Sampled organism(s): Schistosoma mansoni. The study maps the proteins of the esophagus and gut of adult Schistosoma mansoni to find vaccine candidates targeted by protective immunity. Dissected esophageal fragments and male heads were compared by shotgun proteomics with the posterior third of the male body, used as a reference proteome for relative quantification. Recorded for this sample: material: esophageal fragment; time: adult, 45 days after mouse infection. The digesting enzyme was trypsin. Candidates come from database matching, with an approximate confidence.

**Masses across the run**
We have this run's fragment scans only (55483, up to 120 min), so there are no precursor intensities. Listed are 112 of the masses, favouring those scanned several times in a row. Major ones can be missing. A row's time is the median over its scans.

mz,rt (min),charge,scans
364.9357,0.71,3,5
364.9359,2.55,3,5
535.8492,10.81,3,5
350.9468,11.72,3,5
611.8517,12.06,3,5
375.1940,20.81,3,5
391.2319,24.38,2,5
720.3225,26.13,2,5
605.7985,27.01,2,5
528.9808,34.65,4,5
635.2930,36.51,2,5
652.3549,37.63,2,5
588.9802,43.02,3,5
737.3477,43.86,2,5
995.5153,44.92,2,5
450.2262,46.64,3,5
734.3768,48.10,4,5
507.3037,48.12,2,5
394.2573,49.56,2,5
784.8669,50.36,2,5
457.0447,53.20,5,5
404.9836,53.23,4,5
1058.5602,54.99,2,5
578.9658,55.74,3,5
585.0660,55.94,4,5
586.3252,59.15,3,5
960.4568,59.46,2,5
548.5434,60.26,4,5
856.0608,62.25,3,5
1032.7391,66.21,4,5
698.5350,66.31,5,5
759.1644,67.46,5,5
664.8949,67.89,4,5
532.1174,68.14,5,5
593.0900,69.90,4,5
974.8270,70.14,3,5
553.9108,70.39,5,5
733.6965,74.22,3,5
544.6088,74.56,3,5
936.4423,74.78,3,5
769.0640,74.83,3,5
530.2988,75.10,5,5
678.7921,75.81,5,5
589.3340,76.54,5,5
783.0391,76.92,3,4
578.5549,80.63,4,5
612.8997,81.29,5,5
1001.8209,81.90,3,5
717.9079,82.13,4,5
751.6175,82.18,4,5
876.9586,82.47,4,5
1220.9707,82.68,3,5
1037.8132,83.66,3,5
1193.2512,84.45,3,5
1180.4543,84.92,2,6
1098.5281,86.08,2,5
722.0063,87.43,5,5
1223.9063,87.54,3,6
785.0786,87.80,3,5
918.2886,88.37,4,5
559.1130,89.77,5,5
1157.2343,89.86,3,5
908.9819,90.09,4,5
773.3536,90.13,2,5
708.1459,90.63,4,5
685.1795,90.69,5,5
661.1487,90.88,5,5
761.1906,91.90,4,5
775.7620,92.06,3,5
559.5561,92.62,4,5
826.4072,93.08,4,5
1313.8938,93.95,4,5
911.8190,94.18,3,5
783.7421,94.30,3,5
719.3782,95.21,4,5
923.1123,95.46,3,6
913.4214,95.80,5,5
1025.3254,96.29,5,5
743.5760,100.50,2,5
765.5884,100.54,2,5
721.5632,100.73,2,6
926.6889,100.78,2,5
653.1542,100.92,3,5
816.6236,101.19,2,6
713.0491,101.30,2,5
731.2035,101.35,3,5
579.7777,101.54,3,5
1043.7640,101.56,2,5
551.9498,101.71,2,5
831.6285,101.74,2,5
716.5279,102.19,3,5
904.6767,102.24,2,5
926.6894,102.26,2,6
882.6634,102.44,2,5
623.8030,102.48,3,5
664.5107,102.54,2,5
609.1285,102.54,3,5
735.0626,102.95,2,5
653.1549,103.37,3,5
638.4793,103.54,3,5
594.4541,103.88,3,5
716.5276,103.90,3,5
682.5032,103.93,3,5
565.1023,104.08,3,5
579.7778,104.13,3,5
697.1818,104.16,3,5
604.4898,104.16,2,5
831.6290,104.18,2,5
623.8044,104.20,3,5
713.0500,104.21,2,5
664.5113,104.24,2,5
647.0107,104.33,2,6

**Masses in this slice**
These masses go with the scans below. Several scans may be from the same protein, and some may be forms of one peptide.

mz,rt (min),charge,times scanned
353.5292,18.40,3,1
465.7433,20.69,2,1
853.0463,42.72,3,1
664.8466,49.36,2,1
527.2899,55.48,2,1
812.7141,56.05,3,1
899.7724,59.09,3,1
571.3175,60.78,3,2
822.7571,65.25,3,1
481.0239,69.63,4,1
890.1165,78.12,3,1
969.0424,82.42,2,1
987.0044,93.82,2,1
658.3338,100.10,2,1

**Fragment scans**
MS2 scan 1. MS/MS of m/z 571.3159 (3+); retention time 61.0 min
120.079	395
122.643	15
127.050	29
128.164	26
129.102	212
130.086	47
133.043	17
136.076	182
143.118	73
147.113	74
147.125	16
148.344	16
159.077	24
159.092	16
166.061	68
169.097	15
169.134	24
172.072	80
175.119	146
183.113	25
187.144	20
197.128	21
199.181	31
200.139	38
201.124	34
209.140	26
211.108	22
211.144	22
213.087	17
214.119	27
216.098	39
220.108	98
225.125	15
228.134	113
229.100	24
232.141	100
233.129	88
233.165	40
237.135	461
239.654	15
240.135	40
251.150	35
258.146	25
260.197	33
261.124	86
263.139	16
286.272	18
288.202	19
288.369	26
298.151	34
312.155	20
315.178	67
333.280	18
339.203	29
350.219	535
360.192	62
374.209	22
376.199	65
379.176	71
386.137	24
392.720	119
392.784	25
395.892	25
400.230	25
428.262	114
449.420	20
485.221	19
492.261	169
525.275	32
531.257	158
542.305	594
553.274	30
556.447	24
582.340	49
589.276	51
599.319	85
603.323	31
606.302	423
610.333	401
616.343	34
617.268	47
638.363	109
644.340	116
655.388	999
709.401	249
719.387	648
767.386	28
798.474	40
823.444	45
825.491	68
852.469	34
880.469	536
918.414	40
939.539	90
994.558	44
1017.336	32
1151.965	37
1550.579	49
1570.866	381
Top candidate: VHLPYVNGILNLM[Oxidation]GR
Match probability: 99%
Other candidates: nothing close
From: Transmembrane protein 256 homolog (G4VS51)
Fragment matches:
mz,ion
175.119,y1
232.141,y2
379.176,y3
492.261,y4
606.302,y5
719.387,y6
237.135,b2
350.219,b3
610.333,b5
709.401,b6
823.444,b7
880.469,b8
315.178,y3-CH4SO
428.262,y4-CH4SO
542.305,y5-CH4SO
589.276,y5-NH3
655.388,y6-CH4SO
825.491,y8-CH4SO
939.539,y9-CH4SO
209.140,a2
582.340,a5
852.469,a8
172.072,internal NG
200.139,internal LN-CO
211.144,internal LP
214.119,internal VN
228.134,internal LN
233.129,internal PY-CO
251.150,internal HL
261.124,internal PY
263.139,internal YV
360.192,internal PYV
374.209,internal LPY
531.257,internal PYVNG
644.340,internal PYVNGI
136.076,imm Y

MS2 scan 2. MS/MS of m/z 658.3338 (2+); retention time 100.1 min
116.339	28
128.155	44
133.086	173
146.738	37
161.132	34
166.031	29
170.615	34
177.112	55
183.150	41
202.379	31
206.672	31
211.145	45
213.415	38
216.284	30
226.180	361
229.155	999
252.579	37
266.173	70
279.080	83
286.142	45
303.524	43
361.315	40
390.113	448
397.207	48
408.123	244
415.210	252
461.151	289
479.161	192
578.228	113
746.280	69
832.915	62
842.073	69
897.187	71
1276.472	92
Top candidate: C[Pyro-carbamidomethyl]YTAVDALPLPL
Match probability: 40%
Other candidates: something unlisted, probability 60%
From: Putative nucleolar protein family A member (G4V8R9), if the peptide is right
Fragment matches:
mz,ion
229.155,y2
408.123,b3
479.161,b4
578.228,b5
211.145,y2-H2O
390.113,b3-H2O
461.151,b4-H2O
746.280,b7-H2O
279.080,a2
286.142,internal AVD
397.207,internal DALP

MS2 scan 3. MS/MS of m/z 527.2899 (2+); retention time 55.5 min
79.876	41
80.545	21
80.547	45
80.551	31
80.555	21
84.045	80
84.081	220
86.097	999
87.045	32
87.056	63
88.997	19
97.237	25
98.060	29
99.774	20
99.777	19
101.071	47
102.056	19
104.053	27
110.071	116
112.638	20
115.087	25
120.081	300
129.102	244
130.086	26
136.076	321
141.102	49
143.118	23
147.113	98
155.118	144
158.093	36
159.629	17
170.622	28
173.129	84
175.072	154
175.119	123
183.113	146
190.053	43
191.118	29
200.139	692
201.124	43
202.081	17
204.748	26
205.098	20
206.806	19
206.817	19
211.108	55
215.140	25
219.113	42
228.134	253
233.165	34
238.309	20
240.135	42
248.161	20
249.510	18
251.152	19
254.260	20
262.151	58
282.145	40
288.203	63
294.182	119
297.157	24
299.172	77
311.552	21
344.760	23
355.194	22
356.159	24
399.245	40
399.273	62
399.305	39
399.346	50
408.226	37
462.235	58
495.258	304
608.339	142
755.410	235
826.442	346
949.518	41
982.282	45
Top candidate: NLAFISNFK
Match probability: 99%
Other candidates: nothing close
From: Putative pre-mRNA-splicing factor cwc-21 (G4VJP4)
Fragment matches:
mz,ion
147.113,y1
294.182,y2
408.226,y3
495.258,y4
608.339,y5
755.410,y6
826.442,y7
228.134,b2
299.172,b3
129.102,y1-H2O
130.086,y1-NH3
211.108,b2-NH3
282.145,b3-NH3
87.056,a1
200.139,a2
173.129,internal IS-CO
183.113,internal IS-H2O
191.118,internal AF-CO
201.124,internal IS
202.081,internal SN
219.113,internal AF
462.235,internal FISN
84.081,imm K-NH3
86.097,imm L/I
120.081,imm F

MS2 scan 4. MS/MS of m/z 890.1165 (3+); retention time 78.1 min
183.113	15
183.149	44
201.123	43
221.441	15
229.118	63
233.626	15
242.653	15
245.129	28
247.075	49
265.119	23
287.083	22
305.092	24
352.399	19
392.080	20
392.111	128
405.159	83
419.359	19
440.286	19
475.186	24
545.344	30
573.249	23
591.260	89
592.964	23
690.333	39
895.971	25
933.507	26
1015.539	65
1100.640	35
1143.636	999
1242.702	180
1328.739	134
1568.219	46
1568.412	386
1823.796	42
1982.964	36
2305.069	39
Top candidate: LDMDLTFPFC[Carbamidomethyl]SVVPIATTDELRK
Match probability: 90%
Other candidates: nothing close
From: Alpha integrin receptor 1; Putative integrin alpha (A0A3Q0KL07)
Fragment matches:
mz,ion
545.344,y4
933.507,y8
1143.636,y10
1242.702,y11
229.118,b2
475.186,b4
201.123,a2
245.129,internal FP
247.075,internal DM
405.159,internal PFC[Carbamidomethyl]
591.260,internal PFC[Carbamidomethyl]SV
690.333,internal PFC[Carbamidomethyl]SVV

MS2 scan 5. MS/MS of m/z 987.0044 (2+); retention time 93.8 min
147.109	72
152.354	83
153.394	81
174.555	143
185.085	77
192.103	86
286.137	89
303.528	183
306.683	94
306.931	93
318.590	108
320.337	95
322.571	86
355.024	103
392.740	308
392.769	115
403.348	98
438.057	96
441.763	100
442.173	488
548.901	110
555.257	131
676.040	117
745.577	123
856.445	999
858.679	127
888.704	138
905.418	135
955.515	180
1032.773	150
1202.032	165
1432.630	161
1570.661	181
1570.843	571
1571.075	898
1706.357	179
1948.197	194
Top candidate: [Gln->pyro-Glu]-QFNSLFQGLVPWGAAAQR
Match probability: 60%
Other candidates: something unlisted, probability 40%
From: Rab-GAP TBC domain-containing protein (A0A5K4F5R0), if the peptide is right
Fragment matches:
mz,ion
856.445,y8
955.515,y9
905.418,b8
442.173,b4-H2O
555.257,b5-H2O

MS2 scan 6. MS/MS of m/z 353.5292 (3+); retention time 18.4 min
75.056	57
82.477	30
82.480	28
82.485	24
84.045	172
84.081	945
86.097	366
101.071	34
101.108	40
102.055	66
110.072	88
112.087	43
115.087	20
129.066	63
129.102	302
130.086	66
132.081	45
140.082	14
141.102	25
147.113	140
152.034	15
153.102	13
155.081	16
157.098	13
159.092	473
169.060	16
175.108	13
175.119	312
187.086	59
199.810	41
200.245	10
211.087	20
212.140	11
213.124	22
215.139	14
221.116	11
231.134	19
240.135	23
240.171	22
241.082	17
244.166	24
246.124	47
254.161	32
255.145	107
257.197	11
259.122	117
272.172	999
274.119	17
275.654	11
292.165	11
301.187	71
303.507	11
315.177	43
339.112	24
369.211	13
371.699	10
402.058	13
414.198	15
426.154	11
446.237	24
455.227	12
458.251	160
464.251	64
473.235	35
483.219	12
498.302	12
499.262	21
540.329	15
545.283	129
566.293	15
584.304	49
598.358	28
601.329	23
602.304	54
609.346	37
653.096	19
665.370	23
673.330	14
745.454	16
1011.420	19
Top candidate: KKEAGSWPR
Match probability: 99%
Other candidates: nothing close
From: Hsp90 co-chaperone (Tebp), putative (A0A3Q0KHL3)
Fragment matches:
mz,ion
175.119,y1
272.172,y2
458.251,y3
545.283,y4
602.304,y5
257.197,b2
129.102,b2(2+)
601.329,b6
254.161,y2-H2O
255.145,y2-NH3
221.116,y3-NH3(2+)
240.171,b2-NH3
369.211,b3-NH3
584.304,b6-NH3
292.165,b6-H2O(2+)
101.108,a1
101.071,internal AG-CO
129.066,internal AG
246.124,internal SW-CO
274.119,internal SW
84.045,imm E-H2O
84.081,imm K-NH3
102.055,imm E
112.087,imm R-NH3
159.092,imm W

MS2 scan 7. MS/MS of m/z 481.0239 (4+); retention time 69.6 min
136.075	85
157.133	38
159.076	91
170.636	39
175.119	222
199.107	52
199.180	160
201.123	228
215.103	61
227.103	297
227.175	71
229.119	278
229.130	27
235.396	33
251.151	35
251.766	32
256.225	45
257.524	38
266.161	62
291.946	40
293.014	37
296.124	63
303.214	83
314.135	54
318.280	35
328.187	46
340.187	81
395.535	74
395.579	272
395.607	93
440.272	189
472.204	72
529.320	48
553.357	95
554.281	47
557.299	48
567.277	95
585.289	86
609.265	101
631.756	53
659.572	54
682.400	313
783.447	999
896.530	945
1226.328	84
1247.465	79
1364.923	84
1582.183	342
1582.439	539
Top candidate: SASPELVDLILTELHKR
Match probability: 99%
Other candidates: nothing close
From: Vacuolar protein-sorting-associated protein 25 (G4LXB4)
Fragment matches:
mz,ion
175.119,y1
303.214,y2
440.272,y3
553.357,y4
682.400,y5
783.447,y6
896.530,y7
159.076,b2
472.204,b5
585.289,b6
567.277,b6-H2O
199.107,internal PE-CO
199.180,internal LI-CO
201.123,internal DL-CO
215.103,internal VD
227.103,internal PE
227.175,internal LI
229.119,internal DL
251.151,internal LH
266.161,internal HK
296.124,internal SPE-H2O
314.135,internal SPE
328.187,internal LVD
340.187,internal PEL
554.281,internal PELVD

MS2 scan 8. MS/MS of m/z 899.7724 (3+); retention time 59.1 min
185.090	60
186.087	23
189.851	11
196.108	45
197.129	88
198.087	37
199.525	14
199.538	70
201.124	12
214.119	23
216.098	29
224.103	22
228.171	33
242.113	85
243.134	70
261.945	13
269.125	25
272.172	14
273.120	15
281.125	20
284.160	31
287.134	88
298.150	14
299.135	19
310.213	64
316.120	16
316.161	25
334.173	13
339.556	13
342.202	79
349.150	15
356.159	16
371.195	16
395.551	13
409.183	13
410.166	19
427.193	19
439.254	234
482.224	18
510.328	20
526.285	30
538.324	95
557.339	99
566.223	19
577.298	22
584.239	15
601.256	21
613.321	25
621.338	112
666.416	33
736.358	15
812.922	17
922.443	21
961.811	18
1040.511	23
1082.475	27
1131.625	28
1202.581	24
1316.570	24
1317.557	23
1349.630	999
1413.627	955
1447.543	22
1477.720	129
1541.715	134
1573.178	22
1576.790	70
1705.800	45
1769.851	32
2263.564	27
Top candidate: GTTGQSSPVIEVKPSFC[Carbamidomethyl]WDSM[Oxidation]LVR
Match probability: 90%
Other candidates: nothing close
From: Transmembrane protein 256 homolog (G4VS51)
Fragment matches:
mz,ion
621.338,y5
736.358,y6
922.443,y7
1082.475,y8
1316.570,y10
1413.627,y11
1541.715,y12
1769.851,y14
557.339,y5-CH4SO
1349.630,y11-CH4SO
1477.720,y12-CH4SO
1576.790,y13-CH4SO
242.113,b3-H2O
299.135,b4-H2O
427.193,b5-H2O
601.256,b7-H2O
269.125,internal TGQ-H2O
273.120,internal GQS
284.160,internal SPV
287.134,internal TGQ
310.213,internal PVI
342.202,internal VIE
371.195,internal SSPV
439.254,internal PVIE
538.324,internal PVIEV
666.416,internal PVIEVK

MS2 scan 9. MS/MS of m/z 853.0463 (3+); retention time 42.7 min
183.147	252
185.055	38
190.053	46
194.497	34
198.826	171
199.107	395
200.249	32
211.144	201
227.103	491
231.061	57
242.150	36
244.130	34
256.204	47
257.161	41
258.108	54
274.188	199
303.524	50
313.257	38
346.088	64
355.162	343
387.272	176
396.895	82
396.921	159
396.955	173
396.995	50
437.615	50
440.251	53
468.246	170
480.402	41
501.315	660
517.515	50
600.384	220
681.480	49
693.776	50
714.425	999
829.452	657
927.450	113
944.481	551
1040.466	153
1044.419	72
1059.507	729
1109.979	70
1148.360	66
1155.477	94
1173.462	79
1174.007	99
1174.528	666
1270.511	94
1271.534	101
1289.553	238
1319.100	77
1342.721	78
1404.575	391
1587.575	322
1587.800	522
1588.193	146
Top candidate: LPEQIERGDDDDDDDDNVNIVR
Match probability: 99%
Other candidates: nothing close
From: Transporter (A0A3Q0KM03)
Fragment matches:
mz,ion
274.188,y2
387.272,y3
501.315,y4
600.384,y5
714.425,y6
829.452,y7
944.481,y8
1059.507,y9
1174.528,y10
1289.553,y11
1174.007,y20(2+)
211.144,b2
468.246,b4
257.161,y2-NH3
927.450,y8-NH3
183.147,a2
440.251,a4
199.107,internal PE-CO
227.103,internal PE
231.061,internal DD
242.150,internal QI
258.108,internal EQ
346.088,internal DDD
355.162,internal PEQ

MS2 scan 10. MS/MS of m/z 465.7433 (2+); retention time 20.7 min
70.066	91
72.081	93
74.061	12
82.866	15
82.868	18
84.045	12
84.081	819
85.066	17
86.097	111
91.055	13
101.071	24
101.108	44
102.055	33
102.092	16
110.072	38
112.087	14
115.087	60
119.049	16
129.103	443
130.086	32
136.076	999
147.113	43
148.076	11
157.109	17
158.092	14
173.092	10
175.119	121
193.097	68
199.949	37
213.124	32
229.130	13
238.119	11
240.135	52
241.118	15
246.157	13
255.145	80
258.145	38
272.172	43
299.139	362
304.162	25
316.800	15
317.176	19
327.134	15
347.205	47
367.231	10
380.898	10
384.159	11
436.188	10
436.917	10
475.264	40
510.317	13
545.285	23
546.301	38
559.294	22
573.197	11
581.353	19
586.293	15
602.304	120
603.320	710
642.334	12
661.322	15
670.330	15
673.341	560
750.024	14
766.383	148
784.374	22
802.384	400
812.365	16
Against scan 6, this peptide measures about 128.09 Da lighter. Shared peaks include that scan's y1, y2, y4 and y5.
Top candidate: KEAGSWPR
Match probability: 99%
Other candidates: nothing close
From: Hsp90 co-chaperone (Tebp), putative (A0A3Q0KHL3)
Fragment matches:
mz,ion
175.119,y1
272.172,y2
545.285,y4
602.304,y5
673.341,y6
802.384,y7
258.145,b2
157.109,y1-H2O
158.092,y1-NH3
255.145,y2-NH3
784.374,y7-H2O
240.135,b2-H2O
241.118,b2-NH3
101.108,a1
70.066,imm P
84.045,imm E-H2O
84.081,imm K-NH3
102.055,imm E
112.087,imm R-NH3

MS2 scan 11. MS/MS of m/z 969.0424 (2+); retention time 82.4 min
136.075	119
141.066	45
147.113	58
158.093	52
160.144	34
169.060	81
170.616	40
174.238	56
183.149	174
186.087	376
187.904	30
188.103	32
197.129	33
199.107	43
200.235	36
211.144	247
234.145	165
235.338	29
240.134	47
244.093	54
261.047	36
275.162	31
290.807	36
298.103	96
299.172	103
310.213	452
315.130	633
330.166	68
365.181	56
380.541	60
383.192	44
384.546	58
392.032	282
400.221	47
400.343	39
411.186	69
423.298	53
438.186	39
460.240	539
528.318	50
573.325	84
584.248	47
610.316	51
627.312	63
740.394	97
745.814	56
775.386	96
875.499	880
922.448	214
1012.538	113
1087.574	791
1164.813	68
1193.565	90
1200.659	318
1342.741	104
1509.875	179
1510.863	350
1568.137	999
Top candidate: ANEIPIVIPDPLGFISNK
Match probability: 90%
Other candidates: nothing close
From: Rab-GAP TBC domain-containing protein (A0A5K4F5R0)
Fragment matches:
mz,ion
147.113,y1
875.499,y8
1087.574,y10
1200.659,y11
1509.875,y14
186.087,b2
315.130,b3
169.060,b2-NH3
298.103,b3-NH3
411.186,b4-NH3
158.093,a2
310.213,internal PIV
383.192,internal DPLG
423.298,internal IPIV
528.318,internal PLGFI
627.312,internal PDPLGF

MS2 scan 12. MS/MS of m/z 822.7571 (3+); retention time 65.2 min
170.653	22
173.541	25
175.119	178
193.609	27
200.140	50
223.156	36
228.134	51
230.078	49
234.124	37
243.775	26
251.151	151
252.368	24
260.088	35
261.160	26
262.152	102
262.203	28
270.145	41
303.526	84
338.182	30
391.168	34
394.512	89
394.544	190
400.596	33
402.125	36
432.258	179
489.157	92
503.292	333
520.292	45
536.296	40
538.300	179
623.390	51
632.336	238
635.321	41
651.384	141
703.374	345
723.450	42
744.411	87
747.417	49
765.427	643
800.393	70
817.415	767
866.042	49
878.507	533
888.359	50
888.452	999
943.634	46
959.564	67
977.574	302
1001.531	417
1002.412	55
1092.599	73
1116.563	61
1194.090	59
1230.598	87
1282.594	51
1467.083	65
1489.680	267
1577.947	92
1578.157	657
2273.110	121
Top candidate: LHSSLLNLVSGDNDLANAEAGLSR
Match probability: 99%
Other candidates: nothing close
From: Sortingnexin-related (A0A5K4EDT8)
Fragment matches:
mz,ion
175.119,y1
262.152,y2
432.258,y4
503.292,y5
632.336,y6
703.374,y7
817.415,y8
888.452,y9
1001.531,y10
1116.563,y11
1230.598,y12
1489.680,y15
251.151,b2
338.182,b3
538.300,b5
651.384,b6
765.427,b7
878.507,b8
977.574,b9
800.393,y8-NH3
520.292,b5-H2O
747.417,b7-H2O
959.564,b9-H2O
223.156,a2
623.390,a6
200.140,internal LN-CO
228.134,internal LN
230.078,internal DN
260.088,internal SGD
402.125,internal GDND

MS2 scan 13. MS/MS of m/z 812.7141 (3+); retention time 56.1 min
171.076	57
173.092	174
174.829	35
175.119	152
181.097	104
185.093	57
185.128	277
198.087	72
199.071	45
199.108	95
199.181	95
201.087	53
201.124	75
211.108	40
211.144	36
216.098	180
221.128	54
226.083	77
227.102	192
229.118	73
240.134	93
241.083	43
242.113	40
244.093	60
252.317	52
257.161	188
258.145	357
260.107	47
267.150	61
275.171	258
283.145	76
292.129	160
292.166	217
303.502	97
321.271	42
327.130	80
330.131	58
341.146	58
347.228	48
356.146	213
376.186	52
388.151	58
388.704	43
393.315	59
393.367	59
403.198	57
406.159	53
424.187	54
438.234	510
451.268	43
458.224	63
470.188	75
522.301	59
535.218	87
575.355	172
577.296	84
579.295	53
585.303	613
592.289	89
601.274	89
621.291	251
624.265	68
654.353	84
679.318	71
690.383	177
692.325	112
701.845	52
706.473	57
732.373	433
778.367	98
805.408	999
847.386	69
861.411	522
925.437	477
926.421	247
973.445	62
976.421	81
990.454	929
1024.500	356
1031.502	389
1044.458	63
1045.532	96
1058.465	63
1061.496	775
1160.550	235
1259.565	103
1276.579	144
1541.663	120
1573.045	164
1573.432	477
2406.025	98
Top candidate: LAYKVDDPEENTAEEFFYQK
Match probability: 99%
Other candidates: nothing close
From: Sortingnexin-related (A0A5K4EDT8)
Fragment matches:
mz,ion
275.171,y2
438.234,y3
585.303,y4
732.373,y5
861.411,y6
990.454,y7
1061.496,y8
1276.579,y10
185.128,b2
575.355,b5
690.383,b6
805.408,b7
1031.502,b9
1160.550,b10
926.421,b16(2+)
257.161,y2-H2O
258.145,y2-NH3
211.108,y3-NH3(2+)
1044.458,y8-NH3
1259.565,y10-NH3
679.318,b12-H2O(2+)
173.092,internal TA
198.087,internal NT-H2O
199.108,internal PE-CO
201.087,internal AE
216.098,internal NT
226.083,internal EN-H2O
227.102,internal PE
244.093,internal EN
292.129,internal YQ
292.166,internal YK
330.131,internal VDD
356.146,internal PEE
388.151,internal EEF-H2O
406.159,internal EEF
424.187,internal EFF
458.224,internal KVDD
470.188,internal PEEN

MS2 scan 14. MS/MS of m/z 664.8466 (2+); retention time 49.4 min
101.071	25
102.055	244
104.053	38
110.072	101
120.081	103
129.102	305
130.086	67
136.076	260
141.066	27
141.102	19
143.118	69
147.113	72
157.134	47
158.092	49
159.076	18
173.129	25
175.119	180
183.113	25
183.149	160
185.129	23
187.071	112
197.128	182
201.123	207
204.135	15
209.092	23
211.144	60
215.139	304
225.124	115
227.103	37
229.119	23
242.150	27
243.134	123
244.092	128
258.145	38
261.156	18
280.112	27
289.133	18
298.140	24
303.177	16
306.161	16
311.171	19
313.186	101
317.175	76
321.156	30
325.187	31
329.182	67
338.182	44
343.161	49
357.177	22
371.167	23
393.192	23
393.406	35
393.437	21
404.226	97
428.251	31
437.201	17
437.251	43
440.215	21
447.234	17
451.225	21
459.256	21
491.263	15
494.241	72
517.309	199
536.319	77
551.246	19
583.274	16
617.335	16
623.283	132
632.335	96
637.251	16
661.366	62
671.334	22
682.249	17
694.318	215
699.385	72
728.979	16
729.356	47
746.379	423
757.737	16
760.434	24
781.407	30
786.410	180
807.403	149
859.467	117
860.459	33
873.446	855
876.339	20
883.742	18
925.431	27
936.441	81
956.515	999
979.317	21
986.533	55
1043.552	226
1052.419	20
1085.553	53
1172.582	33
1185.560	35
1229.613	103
Top candidate: VGEGISSYVVYR
Match probability: 99%
Other candidates: nothing close
From: Sortingnexin-related (A0A5K4EDT8)
Fragment matches:
mz,ion
175.119,y1
338.182,y2
437.251,y3
536.319,y4
699.385,y5
786.410,y6
873.446,y7
986.533,y8
1043.552,y9
1229.613,y11
343.161,b4
158.092,y1-NH3
321.156,y2-NH3
129.102,a2
258.145,a3
244.092,internal GEG
357.177,internal GEGI
437.201,internal SSYV
102.055,imm E
136.076,imm Y
Likely co-fragmented peptide: KDLENANASLELAETSMR (3+), giving y2 306.161, y3 393.192, y4 494.241, y5 623.283, b6 671.334, y6 694.318, y7 807.403, y8 936.441

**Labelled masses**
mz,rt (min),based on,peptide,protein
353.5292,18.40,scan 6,KKEAGSWPR,"Hsp90 co-chaperone (Tebp), putative (A0A3Q0KHL3)"
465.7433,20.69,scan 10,KEAGSWPR,"Hsp90 co-chaperone (Tebp), putative (A0A3Q0KHL3)"
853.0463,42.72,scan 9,LPEQIERGDDDDDDDDNVNIVR,Transporter (A0A3Q0KM03)
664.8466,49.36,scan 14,VGEGISSYVVYR,Sortingnexin-related (A0A5K4EDT8)
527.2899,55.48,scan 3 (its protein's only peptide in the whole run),NLAFISNFK,Putative pre-mRNA-splicing factor cwc-21 (G4VJP4) (rests on one peptide)
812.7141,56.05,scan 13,LAYKVDDPEENTAEEFFYQK,Sortingnexin-related (A0A5K4EDT8)
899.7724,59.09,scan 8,GTTGQSSPVIEVKPSFC[Carbamidomethyl]WDSM[Oxidation]LVR,Transmembrane protein 256 homolog (G4VS51)
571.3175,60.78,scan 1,VHLPYVNGILNLM[Oxidation]GR,Transmembrane protein 256 homolog (G4VS51)
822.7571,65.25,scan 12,LHSSLLNLVSGDNDLANAEAGLSR,Sortingnexin-related (A0A5K4EDT8)
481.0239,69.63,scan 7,SASPELVDLILTELHKR,Vacuolar protein-sorting-associated protein 25 (G4LXB4)
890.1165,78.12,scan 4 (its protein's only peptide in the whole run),LDMDLTFPFC[Carbamidomethyl]SVVPIATTDELRK,Alpha integrin receptor 1; Putative integrin alpha (A0A3Q0KL07) (rests on one peptide)
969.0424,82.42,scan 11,ANEIPIVIPDPLGFISNK,Rab-GAP TBC domain-containing protein (A0A5K4F5R0)
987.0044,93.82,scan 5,[Gln->pyro-Glu]-QFNSLFQGLVPWGAAAQR (uncertain),"Rab-GAP TBC domain-containing protein (A0A5K4F5R0), if the peptide is right"
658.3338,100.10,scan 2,C[Pyro-carbamidomethyl]YTAVDALPLPL (only a guess),"Putative nucleolar protein family A member (G4V8R9), if the peptide is right"

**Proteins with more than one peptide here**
- Scans 1 and 8: 2 peptides of Transmembrane protein 256 homolog (G4VS51). These scans cover residues 2-40 of its 143 residues.
- Scans 6 and 10: 2 peptides of Hsp90 co-chaperone (Tebp), putative (A0A3Q0KHL3). These scans cover residues 87-95 of its 193 residues.
- Scans 12, 13 and 14: 3 peptides of Sortingnexin-related (A0A5K4EDT8). These scans cover residues 70-81, 209-228 and 242-265 of its 440 residues.